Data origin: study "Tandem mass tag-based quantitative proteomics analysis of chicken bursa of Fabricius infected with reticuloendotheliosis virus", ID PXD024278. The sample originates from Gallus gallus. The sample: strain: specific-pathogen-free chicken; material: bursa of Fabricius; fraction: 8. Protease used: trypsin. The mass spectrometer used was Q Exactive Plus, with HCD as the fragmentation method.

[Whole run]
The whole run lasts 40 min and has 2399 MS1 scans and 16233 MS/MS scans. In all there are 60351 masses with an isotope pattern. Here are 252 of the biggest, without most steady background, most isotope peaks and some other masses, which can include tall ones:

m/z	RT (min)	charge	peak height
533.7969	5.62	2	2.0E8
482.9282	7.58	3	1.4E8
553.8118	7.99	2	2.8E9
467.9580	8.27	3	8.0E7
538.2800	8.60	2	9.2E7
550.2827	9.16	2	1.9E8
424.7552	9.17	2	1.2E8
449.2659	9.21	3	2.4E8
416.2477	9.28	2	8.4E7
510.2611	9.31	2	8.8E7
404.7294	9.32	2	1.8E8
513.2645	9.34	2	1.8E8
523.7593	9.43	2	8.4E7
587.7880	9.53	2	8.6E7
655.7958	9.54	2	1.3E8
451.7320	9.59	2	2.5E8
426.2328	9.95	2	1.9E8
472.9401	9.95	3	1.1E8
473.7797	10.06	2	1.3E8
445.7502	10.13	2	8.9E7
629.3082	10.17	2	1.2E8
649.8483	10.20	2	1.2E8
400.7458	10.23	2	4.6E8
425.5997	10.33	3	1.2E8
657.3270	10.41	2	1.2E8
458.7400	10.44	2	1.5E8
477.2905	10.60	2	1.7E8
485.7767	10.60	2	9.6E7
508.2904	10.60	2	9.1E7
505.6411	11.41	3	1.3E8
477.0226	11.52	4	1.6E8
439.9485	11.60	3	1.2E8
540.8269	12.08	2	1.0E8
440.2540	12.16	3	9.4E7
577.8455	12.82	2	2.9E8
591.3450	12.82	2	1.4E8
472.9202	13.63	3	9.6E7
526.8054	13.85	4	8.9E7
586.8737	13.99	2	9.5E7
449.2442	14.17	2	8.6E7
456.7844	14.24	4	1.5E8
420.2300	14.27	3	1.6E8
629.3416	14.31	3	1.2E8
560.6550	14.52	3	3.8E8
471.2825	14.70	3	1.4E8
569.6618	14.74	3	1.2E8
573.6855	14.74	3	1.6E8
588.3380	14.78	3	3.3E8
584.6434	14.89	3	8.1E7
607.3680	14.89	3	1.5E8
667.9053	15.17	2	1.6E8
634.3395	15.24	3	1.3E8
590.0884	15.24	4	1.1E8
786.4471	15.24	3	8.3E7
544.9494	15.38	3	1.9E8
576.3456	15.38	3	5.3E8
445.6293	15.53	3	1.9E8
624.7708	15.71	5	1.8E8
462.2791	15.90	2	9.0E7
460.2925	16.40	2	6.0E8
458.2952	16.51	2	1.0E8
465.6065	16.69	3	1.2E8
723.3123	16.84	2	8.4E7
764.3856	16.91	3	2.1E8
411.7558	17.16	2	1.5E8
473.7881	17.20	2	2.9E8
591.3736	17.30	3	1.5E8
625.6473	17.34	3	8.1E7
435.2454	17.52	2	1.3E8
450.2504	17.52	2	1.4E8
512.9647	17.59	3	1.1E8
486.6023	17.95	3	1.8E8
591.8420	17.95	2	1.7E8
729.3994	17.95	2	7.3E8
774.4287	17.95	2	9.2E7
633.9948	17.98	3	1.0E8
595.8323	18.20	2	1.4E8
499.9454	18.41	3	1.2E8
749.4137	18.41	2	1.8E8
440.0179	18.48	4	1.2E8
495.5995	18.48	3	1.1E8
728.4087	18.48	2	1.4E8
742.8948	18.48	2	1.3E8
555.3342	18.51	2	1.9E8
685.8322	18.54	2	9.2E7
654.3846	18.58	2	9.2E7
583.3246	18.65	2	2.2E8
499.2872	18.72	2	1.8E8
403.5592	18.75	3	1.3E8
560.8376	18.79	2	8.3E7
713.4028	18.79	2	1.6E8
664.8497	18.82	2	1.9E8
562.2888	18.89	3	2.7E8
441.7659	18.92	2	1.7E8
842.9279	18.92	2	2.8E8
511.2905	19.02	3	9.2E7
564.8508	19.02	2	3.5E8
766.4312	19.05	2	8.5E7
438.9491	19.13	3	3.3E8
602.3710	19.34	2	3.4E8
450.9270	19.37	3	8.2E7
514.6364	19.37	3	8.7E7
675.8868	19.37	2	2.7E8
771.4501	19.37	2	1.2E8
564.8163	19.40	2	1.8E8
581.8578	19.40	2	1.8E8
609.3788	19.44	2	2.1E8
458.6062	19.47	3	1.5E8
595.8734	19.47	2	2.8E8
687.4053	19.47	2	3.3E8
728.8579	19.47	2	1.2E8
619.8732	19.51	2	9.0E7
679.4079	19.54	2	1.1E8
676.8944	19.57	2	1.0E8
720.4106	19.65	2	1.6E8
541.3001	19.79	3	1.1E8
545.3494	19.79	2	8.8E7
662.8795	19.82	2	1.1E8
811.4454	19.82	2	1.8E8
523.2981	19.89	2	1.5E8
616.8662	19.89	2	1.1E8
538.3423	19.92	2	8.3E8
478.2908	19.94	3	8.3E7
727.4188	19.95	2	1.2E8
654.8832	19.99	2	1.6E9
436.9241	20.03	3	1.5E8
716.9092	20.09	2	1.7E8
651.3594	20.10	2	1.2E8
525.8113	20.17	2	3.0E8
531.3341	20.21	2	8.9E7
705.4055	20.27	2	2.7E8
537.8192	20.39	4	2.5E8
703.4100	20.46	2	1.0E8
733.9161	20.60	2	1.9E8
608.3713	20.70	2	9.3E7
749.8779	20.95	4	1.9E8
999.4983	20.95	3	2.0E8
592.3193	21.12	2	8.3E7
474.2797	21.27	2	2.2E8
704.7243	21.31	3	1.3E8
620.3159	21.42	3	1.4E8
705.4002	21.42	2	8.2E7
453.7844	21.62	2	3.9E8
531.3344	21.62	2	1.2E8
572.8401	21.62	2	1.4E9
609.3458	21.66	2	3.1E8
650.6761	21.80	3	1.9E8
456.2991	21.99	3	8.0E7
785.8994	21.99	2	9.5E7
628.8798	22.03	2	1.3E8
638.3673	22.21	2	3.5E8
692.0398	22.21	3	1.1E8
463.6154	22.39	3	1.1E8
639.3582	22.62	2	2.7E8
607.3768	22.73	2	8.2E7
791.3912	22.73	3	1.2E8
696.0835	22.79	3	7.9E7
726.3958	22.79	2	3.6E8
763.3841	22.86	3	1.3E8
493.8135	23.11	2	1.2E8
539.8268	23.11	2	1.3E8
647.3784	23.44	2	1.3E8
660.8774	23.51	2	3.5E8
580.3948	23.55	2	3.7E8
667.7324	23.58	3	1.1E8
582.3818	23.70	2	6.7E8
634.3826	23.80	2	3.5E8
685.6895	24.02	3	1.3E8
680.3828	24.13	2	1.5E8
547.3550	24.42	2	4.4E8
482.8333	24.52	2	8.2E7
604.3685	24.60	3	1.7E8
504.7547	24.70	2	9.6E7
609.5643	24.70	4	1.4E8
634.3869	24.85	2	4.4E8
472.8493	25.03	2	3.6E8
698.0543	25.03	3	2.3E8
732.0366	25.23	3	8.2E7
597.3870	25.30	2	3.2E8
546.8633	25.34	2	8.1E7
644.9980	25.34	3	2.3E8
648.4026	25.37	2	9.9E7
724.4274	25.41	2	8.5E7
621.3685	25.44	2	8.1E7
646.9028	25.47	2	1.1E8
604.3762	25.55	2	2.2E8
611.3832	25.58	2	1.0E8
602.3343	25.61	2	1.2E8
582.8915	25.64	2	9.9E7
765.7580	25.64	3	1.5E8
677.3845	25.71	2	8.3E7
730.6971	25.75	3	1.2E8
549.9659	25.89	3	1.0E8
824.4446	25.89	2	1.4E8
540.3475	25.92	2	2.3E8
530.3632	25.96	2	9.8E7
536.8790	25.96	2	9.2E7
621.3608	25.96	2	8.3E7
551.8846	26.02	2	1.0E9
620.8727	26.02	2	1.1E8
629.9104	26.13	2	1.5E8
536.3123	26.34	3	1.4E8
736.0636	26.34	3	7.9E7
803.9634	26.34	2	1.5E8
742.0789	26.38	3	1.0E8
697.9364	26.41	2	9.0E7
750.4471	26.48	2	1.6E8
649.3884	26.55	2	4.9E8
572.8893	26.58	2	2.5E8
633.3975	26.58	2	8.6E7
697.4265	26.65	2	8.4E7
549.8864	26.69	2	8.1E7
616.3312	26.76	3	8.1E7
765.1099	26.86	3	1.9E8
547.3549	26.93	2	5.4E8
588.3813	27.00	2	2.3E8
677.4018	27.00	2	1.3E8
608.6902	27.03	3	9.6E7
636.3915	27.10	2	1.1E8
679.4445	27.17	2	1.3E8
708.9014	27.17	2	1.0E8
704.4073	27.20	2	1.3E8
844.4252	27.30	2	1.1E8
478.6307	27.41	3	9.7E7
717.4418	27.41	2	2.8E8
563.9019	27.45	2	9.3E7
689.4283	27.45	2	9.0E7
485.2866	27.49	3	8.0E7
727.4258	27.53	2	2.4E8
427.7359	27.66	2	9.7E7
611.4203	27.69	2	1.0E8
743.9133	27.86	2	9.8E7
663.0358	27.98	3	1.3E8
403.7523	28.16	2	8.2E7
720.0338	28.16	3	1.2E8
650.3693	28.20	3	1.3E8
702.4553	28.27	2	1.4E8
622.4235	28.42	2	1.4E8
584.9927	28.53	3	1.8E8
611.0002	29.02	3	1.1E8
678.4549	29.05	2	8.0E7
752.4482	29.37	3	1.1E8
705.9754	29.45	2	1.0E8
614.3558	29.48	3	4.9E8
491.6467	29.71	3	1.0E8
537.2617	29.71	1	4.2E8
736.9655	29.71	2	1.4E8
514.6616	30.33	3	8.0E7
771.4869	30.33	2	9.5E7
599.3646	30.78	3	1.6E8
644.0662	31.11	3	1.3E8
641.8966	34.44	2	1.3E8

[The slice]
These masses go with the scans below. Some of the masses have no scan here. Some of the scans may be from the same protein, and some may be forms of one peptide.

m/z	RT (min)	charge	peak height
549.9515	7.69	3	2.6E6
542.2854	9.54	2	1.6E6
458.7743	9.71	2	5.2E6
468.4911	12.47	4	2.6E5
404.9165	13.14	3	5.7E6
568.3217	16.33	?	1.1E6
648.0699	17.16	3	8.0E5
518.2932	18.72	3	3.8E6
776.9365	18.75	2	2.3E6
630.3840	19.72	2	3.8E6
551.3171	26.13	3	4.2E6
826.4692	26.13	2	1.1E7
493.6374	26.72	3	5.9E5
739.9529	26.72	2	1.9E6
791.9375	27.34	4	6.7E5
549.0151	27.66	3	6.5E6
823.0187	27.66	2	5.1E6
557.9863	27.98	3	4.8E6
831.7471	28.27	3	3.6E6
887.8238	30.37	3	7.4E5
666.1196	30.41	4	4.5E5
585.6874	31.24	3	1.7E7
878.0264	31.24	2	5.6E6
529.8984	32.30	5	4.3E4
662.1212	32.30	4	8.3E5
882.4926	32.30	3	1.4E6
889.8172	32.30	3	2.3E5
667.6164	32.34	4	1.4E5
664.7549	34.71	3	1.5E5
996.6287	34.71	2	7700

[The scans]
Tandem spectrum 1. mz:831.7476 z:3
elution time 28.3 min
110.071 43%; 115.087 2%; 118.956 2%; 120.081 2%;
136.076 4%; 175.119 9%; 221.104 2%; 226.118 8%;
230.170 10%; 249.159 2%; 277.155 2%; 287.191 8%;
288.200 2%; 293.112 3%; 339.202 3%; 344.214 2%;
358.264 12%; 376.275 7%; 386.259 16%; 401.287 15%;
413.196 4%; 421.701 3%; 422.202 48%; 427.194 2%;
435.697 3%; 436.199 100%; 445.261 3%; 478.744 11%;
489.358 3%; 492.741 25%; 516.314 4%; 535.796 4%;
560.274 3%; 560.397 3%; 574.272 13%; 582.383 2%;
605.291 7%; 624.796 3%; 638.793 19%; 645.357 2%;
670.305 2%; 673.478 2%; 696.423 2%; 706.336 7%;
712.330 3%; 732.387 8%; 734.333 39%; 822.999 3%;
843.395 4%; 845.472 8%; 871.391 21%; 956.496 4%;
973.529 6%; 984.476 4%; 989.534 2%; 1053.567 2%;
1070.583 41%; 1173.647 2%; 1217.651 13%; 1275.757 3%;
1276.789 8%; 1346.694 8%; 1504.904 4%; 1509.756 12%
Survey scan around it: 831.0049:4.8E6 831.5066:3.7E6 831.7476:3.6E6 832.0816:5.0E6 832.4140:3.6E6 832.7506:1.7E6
Sequence: [+229.1629]-NTC[+57.0215]EHIYEFPQLSEDLIR
How sure: very strong
Fragment matches:
  110.07 imm. H
  120.08 imm. F
  136.08 imm. Y
  175.12 y1
  226.12 internal-PQ
  230.17 whole tag
  249.16 internal-IY-CO
  277.16 internal-IY
  288.20 y2
  293.11 internal-YE
  339.20 internal-PQL
  344.21 b1
  401.29 y3
  427.19 b5-H2O²⁺
  436.20 b5²⁺
  445.26 b2
  492.74 b6²⁺
  516.31 y4
  535.80 y9²⁺
  574.27 b7²⁺
  605.29 b3
  638.79 b8²⁺
  645.36 y5
  670.31 internal-PQLSED
  706.34 a4
  712.33 b9²⁺
  732.39 y6
  734.33 b4
  843.40 a5
  845.47 y7
  871.39 b5
  956.50 y8-NH3
  973.53 y8
  984.48 b6
  1070.58 y9
  1217.65 y10
  1346.69 y11
  1509.76 y12
Further peaks fit a co-eluting peptide: [+229.1629]-GVPVNYELALK[+229.1629], 2+, precursor 831.01. Ions: y1 376.28, b2 386.26, y2 489.36, y3 560.40, b4 582.38, y4 673.48, b5 696.42, y9 1275.76

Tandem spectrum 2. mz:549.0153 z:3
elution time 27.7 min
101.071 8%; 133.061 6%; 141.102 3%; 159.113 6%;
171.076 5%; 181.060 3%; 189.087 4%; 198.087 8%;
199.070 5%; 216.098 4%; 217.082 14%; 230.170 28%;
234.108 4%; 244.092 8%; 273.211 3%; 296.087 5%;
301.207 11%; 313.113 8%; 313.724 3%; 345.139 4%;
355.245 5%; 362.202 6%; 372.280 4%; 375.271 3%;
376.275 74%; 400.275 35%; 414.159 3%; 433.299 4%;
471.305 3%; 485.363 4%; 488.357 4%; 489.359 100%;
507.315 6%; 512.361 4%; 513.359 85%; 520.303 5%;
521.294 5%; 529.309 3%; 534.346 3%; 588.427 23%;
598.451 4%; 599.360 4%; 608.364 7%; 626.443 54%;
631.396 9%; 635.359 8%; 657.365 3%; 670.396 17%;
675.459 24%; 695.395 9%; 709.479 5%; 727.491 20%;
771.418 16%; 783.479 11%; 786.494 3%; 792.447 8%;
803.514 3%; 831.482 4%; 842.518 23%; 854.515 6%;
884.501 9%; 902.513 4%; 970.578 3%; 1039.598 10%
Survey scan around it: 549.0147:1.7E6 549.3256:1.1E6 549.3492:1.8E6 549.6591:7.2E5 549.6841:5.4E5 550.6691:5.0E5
Sequence: [+229.1629]-AVLITDQSVLK[+229.1629]
How sure: very strong
Fragment matches:
  101.07 imm. Q
  189.09 internal-TD-CO
  198.09 internal-QS-H2O
  199.07 internal-TD-H2O
  216.10 internal-QS
  217.08 internal-TD
  230.17 whole tag
  244.09 internal-DQ
  273.21 a1
  301.21 b1
  345.14 internal-TDQ
  372.28 a2
  376.28 y1
  400.28 b2
  485.36 a3
  489.36 y2
  513.36 b3
  588.43 y3
  598.45 a4
  626.44 b4
  675.46 y4
  709.48 b5-H2O
  727.49 b5
  786.49 y5-NH3
  803.51 y5
  842.52 b6
  970.58 b7
  1039.60 b8-H2O
Further peaks fit a co-eluting peptide: [+229.1629]-LYEPVAIPTGK[+229.1629], 3+, precursor 549.34. Ions: y2 433.30, y3 534.35, y4 631.40, b3 635.36, b5 831.48, b6 902.51

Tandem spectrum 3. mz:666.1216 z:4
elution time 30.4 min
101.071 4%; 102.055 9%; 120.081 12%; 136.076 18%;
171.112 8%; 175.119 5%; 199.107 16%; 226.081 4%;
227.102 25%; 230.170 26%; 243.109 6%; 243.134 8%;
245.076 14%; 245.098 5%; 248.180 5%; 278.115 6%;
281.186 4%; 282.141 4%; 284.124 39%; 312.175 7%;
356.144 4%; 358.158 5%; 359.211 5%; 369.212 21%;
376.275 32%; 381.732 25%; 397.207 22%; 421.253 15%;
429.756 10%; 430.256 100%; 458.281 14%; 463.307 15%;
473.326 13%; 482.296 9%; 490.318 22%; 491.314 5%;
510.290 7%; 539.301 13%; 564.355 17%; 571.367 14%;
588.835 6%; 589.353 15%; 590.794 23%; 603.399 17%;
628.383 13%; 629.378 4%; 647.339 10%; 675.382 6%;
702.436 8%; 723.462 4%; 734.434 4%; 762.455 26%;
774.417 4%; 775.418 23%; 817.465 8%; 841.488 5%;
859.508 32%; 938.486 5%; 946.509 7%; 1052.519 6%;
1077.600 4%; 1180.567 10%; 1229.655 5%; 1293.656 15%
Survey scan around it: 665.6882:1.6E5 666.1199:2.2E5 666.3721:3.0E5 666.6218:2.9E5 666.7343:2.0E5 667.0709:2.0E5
Sequence: [+229.1629]-EVIGM[+15.9949]YNQLPEGLIPPTTSK[+229.1629]
How sure: very strong
Fragment matches:
  101.07 imm. Q
  102.06 imm. E
  136.08 imm. Y
  171.11 internal-IG
  199.11 internal-PT
  227.10 internal-PE
  230.17 whole tag
  243.11 internal-NQ
  278.12 internal-YN
  284.12 internal-PEG
  359.21 b1
  376.28 y1
  381.73 y5²⁺
  397.21 internal-LPEG
  421.25 y6-H2O²⁺
  430.26 y6²⁺
  458.28 b2
  463.31 y2
  510.29 internal-PEGLI
  564.36 y3
  571.37 b3
  628.38 b4
  762.46 y5
  775.42 b5
  841.49 y6-H2O
  859.51 y6
  938.49 b6
  1052.52 b7
  1293.66 b9

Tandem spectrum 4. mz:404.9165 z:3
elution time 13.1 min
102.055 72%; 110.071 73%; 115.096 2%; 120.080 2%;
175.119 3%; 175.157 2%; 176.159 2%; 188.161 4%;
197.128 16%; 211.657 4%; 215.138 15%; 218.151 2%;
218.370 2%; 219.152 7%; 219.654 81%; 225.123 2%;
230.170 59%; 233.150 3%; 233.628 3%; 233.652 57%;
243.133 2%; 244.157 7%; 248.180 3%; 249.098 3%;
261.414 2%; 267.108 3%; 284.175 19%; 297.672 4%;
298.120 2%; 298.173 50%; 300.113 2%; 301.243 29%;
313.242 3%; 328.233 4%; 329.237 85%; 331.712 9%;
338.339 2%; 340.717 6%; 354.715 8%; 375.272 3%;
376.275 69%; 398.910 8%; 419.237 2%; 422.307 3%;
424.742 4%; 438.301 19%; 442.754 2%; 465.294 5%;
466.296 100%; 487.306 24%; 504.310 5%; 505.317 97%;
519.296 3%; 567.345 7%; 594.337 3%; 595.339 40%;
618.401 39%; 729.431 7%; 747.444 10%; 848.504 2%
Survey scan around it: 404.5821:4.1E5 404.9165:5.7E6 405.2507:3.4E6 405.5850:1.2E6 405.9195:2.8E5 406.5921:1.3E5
Sequence: [+229.1629]-NPPGIEK[+229.1629]
How sure: weak
Fragment matches:
  102.06 imm. E
  230.17 whole tag
  244.16 y2-H2O²⁺
  376.28 y1
  398.91 precursor-H2O³⁺
  487.31 y2-H2O
  505.32 y2
  567.35 a4
  595.34 b4
  618.40 y3

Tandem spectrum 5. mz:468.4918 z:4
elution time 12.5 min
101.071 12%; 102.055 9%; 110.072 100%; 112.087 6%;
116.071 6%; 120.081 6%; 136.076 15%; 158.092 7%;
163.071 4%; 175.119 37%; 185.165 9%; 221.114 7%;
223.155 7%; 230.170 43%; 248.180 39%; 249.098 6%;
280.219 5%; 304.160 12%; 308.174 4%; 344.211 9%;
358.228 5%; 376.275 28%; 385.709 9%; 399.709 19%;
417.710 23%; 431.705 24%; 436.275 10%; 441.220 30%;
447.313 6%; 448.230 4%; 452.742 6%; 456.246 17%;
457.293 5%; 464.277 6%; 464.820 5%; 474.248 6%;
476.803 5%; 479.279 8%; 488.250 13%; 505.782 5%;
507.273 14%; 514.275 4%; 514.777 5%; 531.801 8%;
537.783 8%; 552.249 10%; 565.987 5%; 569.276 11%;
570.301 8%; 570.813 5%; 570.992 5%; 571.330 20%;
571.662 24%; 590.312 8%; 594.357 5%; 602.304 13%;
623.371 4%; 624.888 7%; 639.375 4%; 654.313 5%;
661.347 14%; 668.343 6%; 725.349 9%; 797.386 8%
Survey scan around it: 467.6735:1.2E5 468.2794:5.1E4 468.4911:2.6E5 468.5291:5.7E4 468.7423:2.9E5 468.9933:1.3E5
Sequence: [+229.1629]-NYM[+15.9949]AHLVEVQHER
How sure: very strong
Fragment matches:
  101.07 imm. Q
  102.06 imm. E
  110.07 imm. H
  112.09 imm. R-NH3
  136.08 imm. Y
  158.09 y1-NH3
  175.12 y1
  221.11 y3²⁺
  230.17 whole tag
  304.16 y2
  344.21 b1
  431.71 b5²⁺
  441.22 y3
  456.25 internal-VEVQ
  479.28 a2
  488.25 b6²⁺
  507.27 b2
  537.78 b7²⁺
  552.25 y4-NH3
  569.28 y4
  590.31 b3-CH4SO
  602.30 b8²⁺
  654.31 b3
  661.35 b4-CH4SO
  668.34 y5
  725.35 b4
  797.39 y6

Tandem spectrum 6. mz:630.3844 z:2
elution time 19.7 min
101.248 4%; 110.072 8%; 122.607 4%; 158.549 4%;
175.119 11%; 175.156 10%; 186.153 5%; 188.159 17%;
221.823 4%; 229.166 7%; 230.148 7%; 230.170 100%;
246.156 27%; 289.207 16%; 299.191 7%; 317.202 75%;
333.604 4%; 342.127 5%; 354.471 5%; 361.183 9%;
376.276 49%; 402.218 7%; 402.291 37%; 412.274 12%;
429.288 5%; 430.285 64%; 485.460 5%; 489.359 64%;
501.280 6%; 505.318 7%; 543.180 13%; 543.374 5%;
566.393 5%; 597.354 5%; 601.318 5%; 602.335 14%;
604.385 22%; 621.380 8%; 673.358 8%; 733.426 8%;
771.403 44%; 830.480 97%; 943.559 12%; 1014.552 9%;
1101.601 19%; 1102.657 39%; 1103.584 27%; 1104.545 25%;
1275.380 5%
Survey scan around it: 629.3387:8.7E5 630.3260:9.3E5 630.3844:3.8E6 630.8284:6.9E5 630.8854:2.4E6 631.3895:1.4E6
Sequence: [+229.1629]-SIPEDIK[+229.1629]
How sure: weak
Competing matches: [+229.1629]-SIPEDLK[+229.1629] [weak]
Leucine and isoleucine cannot be told apart here.
Fragment matches under the best match:
  230.17 whole tag
  289.21 a1
  317.20 b1
  342.13 internal-PED
  376.28 y1
  402.29 a2
  412.27 b2-H2O
  430.29 b2
  489.36 y2
  604.39 y3
  621.38 precursor-H2O²⁺
  733.43 y4
  771.40 b5
  830.48 y5
  943.56 y6

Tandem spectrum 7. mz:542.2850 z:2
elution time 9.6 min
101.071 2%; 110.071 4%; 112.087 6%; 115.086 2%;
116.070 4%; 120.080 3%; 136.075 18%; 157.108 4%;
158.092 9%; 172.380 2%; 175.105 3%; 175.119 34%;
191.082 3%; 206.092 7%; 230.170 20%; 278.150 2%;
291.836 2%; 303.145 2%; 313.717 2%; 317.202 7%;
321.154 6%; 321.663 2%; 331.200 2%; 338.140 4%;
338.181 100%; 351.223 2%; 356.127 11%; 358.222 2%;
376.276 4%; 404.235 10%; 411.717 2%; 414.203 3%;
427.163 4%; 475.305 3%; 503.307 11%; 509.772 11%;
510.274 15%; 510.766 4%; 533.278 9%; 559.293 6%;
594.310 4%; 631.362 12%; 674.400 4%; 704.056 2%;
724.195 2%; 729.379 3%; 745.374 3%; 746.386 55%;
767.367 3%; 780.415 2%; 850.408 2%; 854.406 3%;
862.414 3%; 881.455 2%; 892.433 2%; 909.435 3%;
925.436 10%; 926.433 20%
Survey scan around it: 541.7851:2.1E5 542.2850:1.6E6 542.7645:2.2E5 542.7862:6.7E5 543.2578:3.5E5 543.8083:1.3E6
Sequence: [+229.1629]-SSVQDYR
How sure: moderate
Fragment matches:
  101.07 imm. Q
  112.09 imm. R-NH3
  136.08 imm. Y
  157.11 y1-H2O
  158.09 y1-NH3
  175.12 y1
  230.17 whole tag
  317.20 b1
  321.15 y2-NH3
  338.18 y2
  404.24 b2
  475.31 a3
  503.31 b3
  533.28 precursor-H2O²⁺
  631.36 b4
  746.39 b5
  767.37 y6
  892.43 b6-NH3

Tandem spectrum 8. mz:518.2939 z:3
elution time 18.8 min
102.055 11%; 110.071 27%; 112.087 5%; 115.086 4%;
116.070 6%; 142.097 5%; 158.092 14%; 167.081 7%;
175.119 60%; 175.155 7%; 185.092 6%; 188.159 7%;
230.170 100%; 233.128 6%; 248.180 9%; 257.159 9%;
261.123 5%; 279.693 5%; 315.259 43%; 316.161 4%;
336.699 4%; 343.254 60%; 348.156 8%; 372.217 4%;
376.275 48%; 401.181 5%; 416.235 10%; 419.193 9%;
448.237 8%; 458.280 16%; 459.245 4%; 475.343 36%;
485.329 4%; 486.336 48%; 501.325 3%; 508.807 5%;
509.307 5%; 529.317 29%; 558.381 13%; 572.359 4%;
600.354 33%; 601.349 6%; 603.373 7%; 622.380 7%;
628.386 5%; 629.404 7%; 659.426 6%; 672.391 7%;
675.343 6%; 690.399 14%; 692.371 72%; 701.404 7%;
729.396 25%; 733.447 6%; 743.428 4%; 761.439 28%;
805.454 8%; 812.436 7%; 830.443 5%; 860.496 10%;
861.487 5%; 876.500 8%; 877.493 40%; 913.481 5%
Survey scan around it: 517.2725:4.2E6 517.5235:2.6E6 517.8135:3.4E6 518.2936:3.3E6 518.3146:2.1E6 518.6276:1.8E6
Sequence: [+229.1629]-LDAAETTM[+15.9949]VK[+229.1629]
How sure: very strong
Fragment matches:
  102.06 imm. E
  230.17 whole tag
  315.26 a1
  343.25 b1
  348.16 internal-TM[+15.9949]V
  376.28 y1
  458.28 b2
  475.34 y2
  501.33 a3
  529.32 b3
  558.38 y3-CH4SO
  572.36 a4
  600.35 b4
  622.38 y3
  659.43 y4-CH4SO
  701.40 a5
  729.40 b5
  812.44 b6-H2O
  830.44 b6
  913.48 b7-H2O

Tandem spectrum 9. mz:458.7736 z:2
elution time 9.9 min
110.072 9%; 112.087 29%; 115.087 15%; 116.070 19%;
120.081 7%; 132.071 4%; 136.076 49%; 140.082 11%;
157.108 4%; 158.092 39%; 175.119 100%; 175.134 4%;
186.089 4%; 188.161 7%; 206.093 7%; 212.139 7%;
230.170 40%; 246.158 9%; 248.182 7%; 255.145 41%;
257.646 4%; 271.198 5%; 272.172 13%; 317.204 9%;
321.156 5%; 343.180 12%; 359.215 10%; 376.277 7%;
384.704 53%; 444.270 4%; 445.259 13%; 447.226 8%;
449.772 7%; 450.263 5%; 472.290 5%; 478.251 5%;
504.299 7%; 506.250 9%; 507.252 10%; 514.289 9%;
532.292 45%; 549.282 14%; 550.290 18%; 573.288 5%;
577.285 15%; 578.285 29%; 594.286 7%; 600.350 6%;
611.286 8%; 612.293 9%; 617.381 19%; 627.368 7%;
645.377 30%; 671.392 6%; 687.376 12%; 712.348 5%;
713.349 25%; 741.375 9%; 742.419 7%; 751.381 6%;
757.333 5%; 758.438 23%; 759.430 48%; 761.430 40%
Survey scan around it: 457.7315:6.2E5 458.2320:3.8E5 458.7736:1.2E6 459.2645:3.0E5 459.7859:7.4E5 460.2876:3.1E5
Sequence: no reliable match

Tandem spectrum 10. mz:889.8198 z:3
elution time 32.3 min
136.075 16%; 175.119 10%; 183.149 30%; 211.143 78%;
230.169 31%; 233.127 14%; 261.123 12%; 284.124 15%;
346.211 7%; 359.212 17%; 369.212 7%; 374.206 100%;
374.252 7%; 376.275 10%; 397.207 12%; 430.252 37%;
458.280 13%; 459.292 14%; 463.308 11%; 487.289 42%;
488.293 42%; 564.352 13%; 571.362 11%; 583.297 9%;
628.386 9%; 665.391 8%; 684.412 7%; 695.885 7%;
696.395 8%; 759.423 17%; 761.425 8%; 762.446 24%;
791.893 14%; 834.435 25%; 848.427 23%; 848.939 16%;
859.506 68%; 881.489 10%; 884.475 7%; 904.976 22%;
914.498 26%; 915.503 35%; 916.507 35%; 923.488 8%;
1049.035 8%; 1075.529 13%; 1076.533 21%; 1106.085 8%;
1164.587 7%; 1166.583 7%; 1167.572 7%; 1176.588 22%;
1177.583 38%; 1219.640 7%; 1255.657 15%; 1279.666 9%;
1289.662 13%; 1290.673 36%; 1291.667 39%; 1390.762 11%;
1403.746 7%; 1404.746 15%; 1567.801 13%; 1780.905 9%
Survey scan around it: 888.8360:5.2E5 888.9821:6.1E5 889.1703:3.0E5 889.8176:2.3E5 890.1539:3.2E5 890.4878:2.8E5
Relative to scan 3, the neutral mass is about 5.98 Da heavier. The peaks in common include scan 3's b3, b4, y1, y2, y3, y5, y6 and y6²⁺.
Sequence: [+229.1629]-EVIGMYNQLPEGLIPPTTSK[+229.1629] + a sodium ion in place of a proton (+21.982 Da) (site open)
How sure: strong
Fragment matches:
  136.08 imm. Y
  230.17 whole tag
  359.21 b1
  376.28 y1
  397.21 internal-PPTT
  430.25 y6²⁺
  458.28 b2
  463.31 y2
  564.35 y3
  571.36 b3
  628.39 b4
  665.39 y4
  695.89 y11²⁺
  759.42 b5
  762.45 y5
  859.51 y6
  1049.04 y17²⁺
  1164.59 b8
  1390.76 y11

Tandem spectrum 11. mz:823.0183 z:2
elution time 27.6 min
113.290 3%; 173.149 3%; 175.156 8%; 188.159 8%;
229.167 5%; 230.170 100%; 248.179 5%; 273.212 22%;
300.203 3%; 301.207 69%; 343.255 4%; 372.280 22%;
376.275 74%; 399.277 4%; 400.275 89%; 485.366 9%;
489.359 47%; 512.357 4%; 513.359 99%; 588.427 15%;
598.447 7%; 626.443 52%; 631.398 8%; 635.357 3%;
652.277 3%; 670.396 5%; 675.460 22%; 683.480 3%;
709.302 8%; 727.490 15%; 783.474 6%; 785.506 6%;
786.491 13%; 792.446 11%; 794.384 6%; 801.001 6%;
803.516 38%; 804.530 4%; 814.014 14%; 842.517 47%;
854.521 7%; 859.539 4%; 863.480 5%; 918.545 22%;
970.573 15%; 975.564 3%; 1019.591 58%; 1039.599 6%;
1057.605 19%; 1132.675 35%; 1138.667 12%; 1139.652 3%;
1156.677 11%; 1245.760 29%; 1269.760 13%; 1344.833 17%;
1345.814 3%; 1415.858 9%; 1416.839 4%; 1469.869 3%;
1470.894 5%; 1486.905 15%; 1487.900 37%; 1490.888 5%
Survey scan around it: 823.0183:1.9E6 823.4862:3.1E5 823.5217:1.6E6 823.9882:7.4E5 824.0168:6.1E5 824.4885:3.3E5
The same neutral mass as scan 2, in a different charge state and at about the same time. Recurring here: that scan's b5, b6, b7, y1, y2, y3, y4 and y5.
Sequence: [+229.1629]-AVLITDQSVLK[+229.1629]
How sure: very strong
Fragment matches:
  230.17 whole tag
  273.21 a1
  301.21 b1
  372.28 a2
  376.28 y1
  400.28 b2
  485.37 a3
  489.36 y2
  513.36 b3
  588.43 y3
  598.45 a4
  626.44 b4
  675.46 y4
  727.49 b5
  785.51 y5-H2O
  786.49 y5-NH3
  803.52 y5
  814.01 precursor-H2O²⁺
  842.52 b6
  918.55 y6
  970.57 b7
  1019.59 y7
  1039.60 b8-H2O
  1057.61 b8
  1132.68 y8
  1138.67 b9-H2O
  1139.65 b9-NH3
  1156.68 b9
  1245.76 y9
  1269.76 b10
  1344.83 y10

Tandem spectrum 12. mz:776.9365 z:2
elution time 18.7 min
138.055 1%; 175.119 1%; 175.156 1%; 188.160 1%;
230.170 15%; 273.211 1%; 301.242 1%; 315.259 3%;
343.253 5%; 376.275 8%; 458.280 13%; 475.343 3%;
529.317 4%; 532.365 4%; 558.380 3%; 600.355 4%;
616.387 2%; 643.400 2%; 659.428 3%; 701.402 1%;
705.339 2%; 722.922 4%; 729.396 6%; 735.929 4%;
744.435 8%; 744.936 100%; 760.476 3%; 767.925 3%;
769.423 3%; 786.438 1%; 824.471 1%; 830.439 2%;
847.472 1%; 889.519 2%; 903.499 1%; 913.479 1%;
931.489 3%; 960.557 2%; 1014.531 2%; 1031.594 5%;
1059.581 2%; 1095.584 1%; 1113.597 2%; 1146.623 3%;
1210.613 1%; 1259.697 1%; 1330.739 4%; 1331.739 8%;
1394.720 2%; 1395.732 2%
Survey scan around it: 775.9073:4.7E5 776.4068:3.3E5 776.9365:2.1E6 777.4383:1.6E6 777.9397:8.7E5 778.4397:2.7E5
Same neutral mass as scan 8, at another charge and at about the same time. The peaks in common include scan 8's b1, b2, b3, b4, b5, b6, y1 and y2.
Sequence: [+229.1629]-LDAAETTM[+15.9949]VK[+229.1629]
How sure: very strong
Fragment matches:
  230.17 whole tag
  315.26 a1
  343.25 b1
  376.28 y1
  458.28 b2
  475.34 y2
  529.32 b3
  558.38 y3-CH4SO
  600.36 b4
  659.43 y4-CH4SO
  701.40 a5
  729.40 b5
  744.94 precursor-CH4SO²⁺
  760.48 y5-CH4SO
  767.93 precursor-H2O²⁺
  824.47 y5
  830.44 b6
  889.52 y6-CH4SO
  903.50 a7
  913.48 b7-H2O
  931.49 b7
  960.56 y7-CH4SO
  1014.53 b8-CH4SO
  1031.59 y8-CH4SO
  1095.58 y8
  1113.60 b9-CH4SO
  1146.62 y9-CH4SO
  1210.61 y9

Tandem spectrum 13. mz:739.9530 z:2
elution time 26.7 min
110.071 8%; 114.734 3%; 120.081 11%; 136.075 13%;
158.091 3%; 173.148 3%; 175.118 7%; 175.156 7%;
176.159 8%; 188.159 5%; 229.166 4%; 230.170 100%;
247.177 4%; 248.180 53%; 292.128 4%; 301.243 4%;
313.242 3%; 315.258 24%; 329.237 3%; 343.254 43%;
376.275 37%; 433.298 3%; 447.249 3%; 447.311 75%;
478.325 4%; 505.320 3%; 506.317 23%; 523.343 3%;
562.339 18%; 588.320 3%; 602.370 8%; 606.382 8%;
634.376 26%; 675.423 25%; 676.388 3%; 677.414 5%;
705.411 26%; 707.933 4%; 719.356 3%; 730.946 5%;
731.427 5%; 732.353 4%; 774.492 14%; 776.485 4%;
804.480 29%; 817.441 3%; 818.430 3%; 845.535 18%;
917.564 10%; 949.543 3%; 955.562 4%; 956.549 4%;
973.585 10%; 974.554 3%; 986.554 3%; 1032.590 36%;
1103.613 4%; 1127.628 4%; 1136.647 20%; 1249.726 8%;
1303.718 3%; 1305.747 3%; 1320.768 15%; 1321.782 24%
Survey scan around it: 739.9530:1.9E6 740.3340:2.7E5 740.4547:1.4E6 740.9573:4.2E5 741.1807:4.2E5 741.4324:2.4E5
Sequence: [+229.1629]-LYQAVIDAK[+229.1629]
How sure: very strong
Fragment matches:
  136.08 imm. Y
  230.17 whole tag
  292.13 internal-YQ
  315.26 a1
  343.25 b1
  376.28 y1
  447.31 y2
  478.33 a2
  506.32 b2
  562.34 y3
  606.38 a3
  634.38 b3
  675.42 y4
  677.41 a4
  705.41 b4
  730.95 precursor-H2O²⁺
  774.49 y5
  776.49 a5
  804.48 b5
  845.54 y6
  917.56 b6
  973.59 y7
  1032.59 b7
  1136.65 y8

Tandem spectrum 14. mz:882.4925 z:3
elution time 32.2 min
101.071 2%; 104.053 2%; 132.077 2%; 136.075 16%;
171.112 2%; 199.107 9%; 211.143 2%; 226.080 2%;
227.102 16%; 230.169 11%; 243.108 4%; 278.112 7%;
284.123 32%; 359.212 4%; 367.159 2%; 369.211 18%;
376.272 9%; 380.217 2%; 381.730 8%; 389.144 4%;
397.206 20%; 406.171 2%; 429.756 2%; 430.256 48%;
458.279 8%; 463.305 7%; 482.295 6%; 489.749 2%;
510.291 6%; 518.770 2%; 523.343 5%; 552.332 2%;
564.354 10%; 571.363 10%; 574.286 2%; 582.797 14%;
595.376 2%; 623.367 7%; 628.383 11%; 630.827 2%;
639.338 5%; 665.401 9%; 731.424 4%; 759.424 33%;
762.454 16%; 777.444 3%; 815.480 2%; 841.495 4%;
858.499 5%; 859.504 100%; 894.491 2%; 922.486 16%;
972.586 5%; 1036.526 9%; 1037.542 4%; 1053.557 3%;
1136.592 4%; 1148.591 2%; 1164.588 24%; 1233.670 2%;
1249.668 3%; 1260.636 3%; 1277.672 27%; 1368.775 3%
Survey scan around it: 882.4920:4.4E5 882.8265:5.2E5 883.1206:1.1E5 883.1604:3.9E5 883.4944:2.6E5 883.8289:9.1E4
Compared with scan 3, the neutral mass is about 16.00 Da lighter. Recurring here: scan 3's b4, y1, y2, y3, y5, y5²⁺, y6 and y6²⁺. Moved by the same mass: that scan's b5 to 759.42, b6 to 922.49, b7 to 1036.53, b9 to 1277.67.
Sequence: [+229.1629]-EVIGMYNQLPEGLIPPTTSK[+229.1629]
How sure: very strong
Fragment matches:
  101.07 imm. Q
  104.05 imm. M
  136.08 imm. Y
  171.11 internal-IG
  199.11 internal-PT
  211.14 internal-LP
  227.10 internal-PE
  230.17 whole tag
  243.11 internal-NQ
  278.11 internal-YN
  284.12 internal-PEG
  359.21 b1
  376.27 y1
  381.73 y5²⁺
  397.21 internal-LPEG
  406.17 internal-YNQ
  430.26 y6²⁺
  458.28 b2
  463.31 y2
  510.29 internal-PEGLI
  564.35 y3
  571.36 b3
  628.38 b4
  665.40 y4
  731.42 a5
  759.42 b5
  762.45 y5
  841.50 y6-H2O
  859.50 y6
  894.49 a6
  922.49 b6
  972.59 y7
  1036.53 b7
  1136.59 a8
  1164.59 b8
  1249.67 a9
  1260.64 b9-NH3
  1277.67 b9
  1368.78 y11

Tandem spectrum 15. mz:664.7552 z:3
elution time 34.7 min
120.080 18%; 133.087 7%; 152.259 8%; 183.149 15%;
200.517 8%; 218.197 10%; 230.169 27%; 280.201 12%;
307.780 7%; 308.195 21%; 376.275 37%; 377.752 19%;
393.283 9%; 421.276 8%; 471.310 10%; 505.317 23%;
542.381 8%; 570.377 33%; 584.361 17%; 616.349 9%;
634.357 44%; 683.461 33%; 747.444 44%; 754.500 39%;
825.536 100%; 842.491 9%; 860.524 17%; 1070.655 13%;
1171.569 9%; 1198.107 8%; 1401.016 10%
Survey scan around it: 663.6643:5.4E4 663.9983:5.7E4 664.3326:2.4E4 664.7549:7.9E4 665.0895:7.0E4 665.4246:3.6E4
Sequence: [+229.1629]-LQVIAAPPIILEEK[+229.1629]
How sure: very strong
Fragment matches:
  230.17 whole tag
  308.20 internal-PPI
  376.28 y1
  421.28 internal-PPII
  471.31 b2
  505.32 y2
  542.38 a3
  570.38 b3
  584.36 y8²⁺
  616.35 y3-H2O
  634.36 y3
  683.46 b4
  747.44 y4
  754.50 b5
  825.54 b6
  860.52 y5
  1070.66 y7

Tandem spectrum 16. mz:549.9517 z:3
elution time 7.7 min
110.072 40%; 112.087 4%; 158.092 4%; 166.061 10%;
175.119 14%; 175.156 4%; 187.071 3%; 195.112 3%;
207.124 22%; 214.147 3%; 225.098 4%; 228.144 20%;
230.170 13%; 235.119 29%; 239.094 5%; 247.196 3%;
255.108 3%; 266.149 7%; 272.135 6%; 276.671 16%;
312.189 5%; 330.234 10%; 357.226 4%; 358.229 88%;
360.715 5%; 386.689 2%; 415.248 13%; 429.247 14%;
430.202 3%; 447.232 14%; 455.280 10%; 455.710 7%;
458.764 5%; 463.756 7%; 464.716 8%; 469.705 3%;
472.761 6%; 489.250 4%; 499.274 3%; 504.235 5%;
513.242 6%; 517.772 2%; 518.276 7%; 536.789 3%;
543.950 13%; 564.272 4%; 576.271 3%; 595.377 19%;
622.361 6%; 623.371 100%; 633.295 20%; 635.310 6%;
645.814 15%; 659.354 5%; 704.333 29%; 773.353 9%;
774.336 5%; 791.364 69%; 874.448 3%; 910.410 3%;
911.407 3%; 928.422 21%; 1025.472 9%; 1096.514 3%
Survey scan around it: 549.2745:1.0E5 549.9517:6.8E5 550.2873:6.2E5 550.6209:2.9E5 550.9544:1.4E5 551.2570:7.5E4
Sequence: [+229.1629]-QPPAPHSAGEGTNR
How sure: very strong
Fragment matches:
  110.07 imm. H
  112.09 imm. R-NH3
  158.09 y1-NH3
  175.12 y1
  187.07 internal-GE
  195.11 internal-PP
  207.12 internal-PH-CO
  225.10 internal-HS
  230.17 whole tag
  235.12 internal-PH
  266.15 internal-PPA
  272.14 y2-NH3
  330.23 a1
  358.23 b1
  429.25 b6²⁺
  430.20 y4-NH3
  447.23 y4
  455.28 b2
  455.71 y9-H2O²⁺
  463.76 b7-H2O²⁺
  464.72 y9²⁺
  472.76 b7²⁺
  499.27 b8-H2O²⁺
  504.24 y10-H2O²⁺
  513.24 y10²⁺
  536.79 b9²⁺
  543.95 precursor-H2O³⁺
  576.27 y5
  595.38 a4
  623.37 b4
  633.30 y6
  645.81 y13²⁺
  704.33 y7
  773.35 y8-H2O
  774.34 y8-NH3
  791.36 y8
  910.41 y9-H2O
  928.42 y9
  1025.47 y10
  1096.51 y11

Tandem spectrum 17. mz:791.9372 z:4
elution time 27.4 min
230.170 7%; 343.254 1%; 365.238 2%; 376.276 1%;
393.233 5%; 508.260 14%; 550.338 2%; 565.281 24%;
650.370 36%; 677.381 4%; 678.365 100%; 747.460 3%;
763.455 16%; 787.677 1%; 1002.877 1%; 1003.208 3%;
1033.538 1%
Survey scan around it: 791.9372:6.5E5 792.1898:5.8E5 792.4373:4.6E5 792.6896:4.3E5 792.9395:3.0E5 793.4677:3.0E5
Sequence: [+229.1629]-LFSLNAETEK[+229.1629]ETEDEVLEK[+229.1629]PR
How sure: weak
Fragment matches:
  230.17 whole tag
  343.25 b1
  550.34 y7²⁺
  787.68 precursor-NH3⁴⁺
  1033.54 b14²⁺

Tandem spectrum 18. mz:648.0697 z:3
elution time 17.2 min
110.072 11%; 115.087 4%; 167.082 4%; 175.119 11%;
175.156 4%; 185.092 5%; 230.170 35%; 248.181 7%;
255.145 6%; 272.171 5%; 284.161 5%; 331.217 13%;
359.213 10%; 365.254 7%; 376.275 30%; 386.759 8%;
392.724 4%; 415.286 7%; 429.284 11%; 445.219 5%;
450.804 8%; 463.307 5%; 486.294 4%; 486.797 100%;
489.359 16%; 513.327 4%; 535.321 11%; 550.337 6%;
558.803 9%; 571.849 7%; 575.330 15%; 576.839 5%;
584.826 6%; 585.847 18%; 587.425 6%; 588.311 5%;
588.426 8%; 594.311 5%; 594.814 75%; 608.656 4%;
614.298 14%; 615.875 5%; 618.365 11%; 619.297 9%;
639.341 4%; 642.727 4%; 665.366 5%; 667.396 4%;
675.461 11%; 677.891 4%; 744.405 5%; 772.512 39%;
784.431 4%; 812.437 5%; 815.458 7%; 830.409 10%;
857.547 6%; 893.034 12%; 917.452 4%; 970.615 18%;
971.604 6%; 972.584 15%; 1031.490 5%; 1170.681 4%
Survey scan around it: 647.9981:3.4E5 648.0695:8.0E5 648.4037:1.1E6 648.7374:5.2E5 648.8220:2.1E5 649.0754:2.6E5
Sequence: [+229.1629]-K[+229.1629]AAQDPTPSVIK[+229.1629]
How sure: very strong
Fragment matches:
  167.08 internal-PS-H2O
  185.09 internal-PS
  230.17 whole tag
  284.16 internal-PSV
  365.25 b3²⁺
  376.28 y1
  386.76 y5²⁺
  429.28 b4²⁺
  486.80 b5²⁺
  489.36 y2
  535.32 b6²⁺
  576.84 b7-H2O²⁺
  585.85 b7²⁺
  587.43 b1
  588.43 y3
  675.46 y4
  677.89 b9²⁺
  772.51 y5
  970.62 y7
  971.60 precursor²⁺
  972.58 b5
  1170.68 b7

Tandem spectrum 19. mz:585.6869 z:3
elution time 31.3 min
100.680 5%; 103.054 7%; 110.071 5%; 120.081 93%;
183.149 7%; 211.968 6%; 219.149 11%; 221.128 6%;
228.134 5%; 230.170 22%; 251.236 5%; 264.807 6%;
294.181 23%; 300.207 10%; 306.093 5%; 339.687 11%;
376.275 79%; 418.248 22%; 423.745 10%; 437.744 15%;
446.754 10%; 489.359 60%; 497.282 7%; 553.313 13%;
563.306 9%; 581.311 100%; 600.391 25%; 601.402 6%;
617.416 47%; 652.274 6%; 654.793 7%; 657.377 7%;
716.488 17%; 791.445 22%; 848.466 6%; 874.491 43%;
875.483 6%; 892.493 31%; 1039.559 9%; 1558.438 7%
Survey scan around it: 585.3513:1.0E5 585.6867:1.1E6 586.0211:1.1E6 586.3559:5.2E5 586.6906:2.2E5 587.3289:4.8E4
Sequence: [+229.1629]-STYPLTFVQLK[+229.1629]
How sure: very strong
Fragment matches:
  120.08 imm. F
  228.13 internal-VQ
  230.17 whole tag
  376.28 y1
  418.25 b2
  489.36 y2
  553.31 a3
  563.31 b3-H2O
  581.31 b3
  600.39 y3-NH3
  617.42 y3
  716.49 y4
  791.45 b5
  874.49 b6-H2O
  892.49 b6
  1039.56 b7

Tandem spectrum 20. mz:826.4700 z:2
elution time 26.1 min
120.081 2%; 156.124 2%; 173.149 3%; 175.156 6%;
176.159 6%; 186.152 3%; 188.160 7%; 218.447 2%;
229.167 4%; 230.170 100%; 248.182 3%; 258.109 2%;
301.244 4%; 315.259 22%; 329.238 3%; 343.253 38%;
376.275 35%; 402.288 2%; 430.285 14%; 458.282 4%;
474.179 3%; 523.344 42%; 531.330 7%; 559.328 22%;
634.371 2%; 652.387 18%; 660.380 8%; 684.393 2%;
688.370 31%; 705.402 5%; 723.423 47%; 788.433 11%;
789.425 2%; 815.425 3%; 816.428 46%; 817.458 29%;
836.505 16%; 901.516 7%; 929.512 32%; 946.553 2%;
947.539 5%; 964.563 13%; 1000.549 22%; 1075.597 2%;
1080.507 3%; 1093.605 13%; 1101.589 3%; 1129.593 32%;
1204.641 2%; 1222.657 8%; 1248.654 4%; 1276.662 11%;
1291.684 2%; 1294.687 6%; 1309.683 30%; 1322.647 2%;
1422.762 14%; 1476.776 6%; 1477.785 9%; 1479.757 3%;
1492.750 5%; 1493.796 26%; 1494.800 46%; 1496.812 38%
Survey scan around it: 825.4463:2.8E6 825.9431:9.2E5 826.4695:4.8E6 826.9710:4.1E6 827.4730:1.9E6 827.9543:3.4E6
Sequence: [+229.1629]-LSEEQIAEFK[+229.1629]
How sure: very strong
Fragment matches:
  120.08 imm. F
  230.17 whole tag
  258.11 internal-EQ
  315.26 a1
  343.25 b1
  376.28 y1
  402.29 a2
  430.29 b2
  474.18 internal-SEEQ
  523.34 y2
  531.33 a3
  559.33 b3
  634.37 y3-H2O
  652.39 y3
  688.37 b4
  723.42 y4
  788.43 a5
  816.43 b5
  817.46 precursor-H2O²⁺
  836.51 y5
  901.52 a6
  929.51 b6
  946.55 y6-H2O
  947.54 y6-NH3
  964.56 y6
  1000.55 b7
  1075.60 y7-H2O
  1093.61 y7
  1129.59 b8
  1204.64 y8-H2O
  1222.66 y8
  1276.66 b9
  1309.68 y9

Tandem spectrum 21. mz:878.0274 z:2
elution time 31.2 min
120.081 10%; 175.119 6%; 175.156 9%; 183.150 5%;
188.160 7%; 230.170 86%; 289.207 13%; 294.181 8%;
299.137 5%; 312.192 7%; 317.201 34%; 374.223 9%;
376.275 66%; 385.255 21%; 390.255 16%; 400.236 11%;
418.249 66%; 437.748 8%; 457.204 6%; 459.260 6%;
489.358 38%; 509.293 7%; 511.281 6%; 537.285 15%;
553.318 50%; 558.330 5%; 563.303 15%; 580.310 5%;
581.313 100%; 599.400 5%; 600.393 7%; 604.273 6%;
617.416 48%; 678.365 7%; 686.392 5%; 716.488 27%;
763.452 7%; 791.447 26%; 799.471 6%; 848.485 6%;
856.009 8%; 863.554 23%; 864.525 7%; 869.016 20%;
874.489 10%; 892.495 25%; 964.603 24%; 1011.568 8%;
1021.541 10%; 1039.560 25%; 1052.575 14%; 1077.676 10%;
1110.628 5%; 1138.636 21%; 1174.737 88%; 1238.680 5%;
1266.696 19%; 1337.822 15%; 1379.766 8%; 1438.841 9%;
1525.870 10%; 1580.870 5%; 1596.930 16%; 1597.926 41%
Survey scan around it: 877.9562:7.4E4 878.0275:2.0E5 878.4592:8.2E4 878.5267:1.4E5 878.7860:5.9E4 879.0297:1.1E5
The same neutral mass as scan 19, at another charge and at about the same time. Recurring here: that scan's b3, b5, b6, b7, y1, y2, y3 and y4.
Sequence: [+229.1629]-STYPLTFVQLK[+229.1629]
How sure: very strong
Fragment matches:
  120.08 imm. F
  230.17 whole tag
  289.21 a1
  294.18 internal-PLT-H2O
  312.19 internal-PLT
  317.20 b1
  376.28 y1
  390.26 a2
  400.24 b2-H2O
  418.25 b2
  459.26 internal-PLTF
  489.36 y2
  553.32 a3
  558.33 internal-PLTFV
  563.30 b3-H2O
  581.31 b3
  600.39 y3-NH3
  617.42 y3
  678.37 b4
  716.49 y4
  763.45 a5
  791.45 b5
  863.55 y5
  869.02 precursor-H2O²⁺
  874.49 b6-H2O
  892.50 b6
  964.60 y6
  1011.57 a7
  1021.54 b7-H2O
  1039.56 b7
  1077.68 y7
  1138.64 b8
  1174.74 y8
  1266.70 b9
  1379.77 b10
  1438.84 y10

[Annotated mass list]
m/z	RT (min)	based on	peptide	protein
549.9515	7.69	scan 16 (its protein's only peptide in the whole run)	[+229.1629]-QPPAPHSAGEGTNR	MAPT (rests on one peptide)
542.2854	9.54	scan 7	[+229.1629]-SSVQDYR (uncertain)	HEATR1, if the peptide is right
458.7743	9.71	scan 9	no label	-
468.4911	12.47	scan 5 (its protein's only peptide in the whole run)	[+229.1629]-NYM[+15.9949]AHLVEVQHER	INTS1 (rests on one peptide)
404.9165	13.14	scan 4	[+229.1629]-NPPGIEK[+229.1629] (only a guess)	IGSF10, if the peptide is right
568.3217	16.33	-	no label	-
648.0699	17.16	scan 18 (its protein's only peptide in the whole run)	[+229.1629]-K[+229.1629]AAQDPTPSVIK[+229.1629]	ELK4 (rests on one peptide)
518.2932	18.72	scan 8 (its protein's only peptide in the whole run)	[+229.1629]-LDAAETTM[+15.9949]VK[+229.1629]	CCDC9 (rests on one peptide)
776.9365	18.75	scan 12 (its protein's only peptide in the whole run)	[+229.1629]-LDAAETTM[+15.9949]VK[+229.1629]	CCDC9 (rests on one peptide)
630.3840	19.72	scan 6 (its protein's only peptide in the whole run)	[+229.1629]-SIPEDIK[+229.1629] (I or L uncertain)	PKD2 (rests on one peptide)
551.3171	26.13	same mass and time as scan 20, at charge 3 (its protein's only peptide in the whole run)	[+229.1629]-LSEEQIAEFK[+229.1629]	CCM1 (rests on one peptide)
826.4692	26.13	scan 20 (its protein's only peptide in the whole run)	[+229.1629]-LSEEQIAEFK[+229.1629]	CCM1 (rests on one peptide)
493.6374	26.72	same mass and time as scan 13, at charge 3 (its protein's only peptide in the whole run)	[+229.1629]-LYQAVIDAK[+229.1629]	DMXL1 (rests on one peptide)
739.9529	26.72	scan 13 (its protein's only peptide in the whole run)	[+229.1629]-LYQAVIDAK[+229.1629]	DMXL1 (rests on one peptide)
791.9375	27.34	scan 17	[+229.1629]-LFSLNAETEK[+229.1629]ETEDEVLEK[+229.1629]PR (uncertain)	CHM, if the peptide is right
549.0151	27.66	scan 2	[+229.1629]-AVLITDQSVLK[+229.1629]	CHM
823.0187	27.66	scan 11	[+229.1629]-AVLITDQSVLK[+229.1629]	CHM
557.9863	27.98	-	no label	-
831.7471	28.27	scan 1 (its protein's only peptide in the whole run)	[+229.1629]-NTC[+57.0215]EHIYEFPQLSEDLIR	UNC119B (rests on one peptide)
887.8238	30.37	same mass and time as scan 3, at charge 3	[+229.1629]-EVIGM[+15.9949]YNQLPEGLIPPTTSK[+229.1629]	GLB1
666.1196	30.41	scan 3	[+229.1629]-EVIGM[+15.9949]YNQLPEGLIPPTTSK[+229.1629]	GLB1
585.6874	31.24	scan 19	[+229.1629]-STYPLTFVQLK[+229.1629]	GLB1
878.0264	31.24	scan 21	[+229.1629]-STYPLTFVQLK[+229.1629]	GLB1
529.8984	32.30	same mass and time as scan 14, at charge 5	[+229.1629]-EVIGMYNQLPEGLIPPTTSK[+229.1629]	GLB1
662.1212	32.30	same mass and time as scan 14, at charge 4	[+229.1629]-EVIGMYNQLPEGLIPPTTSK[+229.1629]	GLB1
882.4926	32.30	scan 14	[+229.1629]-EVIGMYNQLPEGLIPPTTSK[+229.1629]	GLB1
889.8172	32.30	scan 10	[+229.1629]-EVIGMYNQLPEGLIPPTTSK[+229.1629], carrying a sodium ion in place of a proton (+21.982 Da) at an undetermined site	GLB1
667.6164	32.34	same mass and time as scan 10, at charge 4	[+229.1629]-EVIGMYNQLPEGLIPPTTSK[+229.1629] plus a sodium ion in place of a proton (+21.982 Da), site not determined	GLB1
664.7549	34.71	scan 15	[+229.1629]-LQVIAAPPIILEEK[+229.1629]	IGSF10
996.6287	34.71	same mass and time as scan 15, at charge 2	[+229.1629]-LQVIAAPPIILEEK[+229.1629]	IGSF10

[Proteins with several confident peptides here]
- Scans 3, 10, 14, 19 and 21: 2 peptides of Beta-galactosidase (GLB1, A0A8V0Z0Z6). These scans cover residues 345-364 and 393-403 of its 650 residues.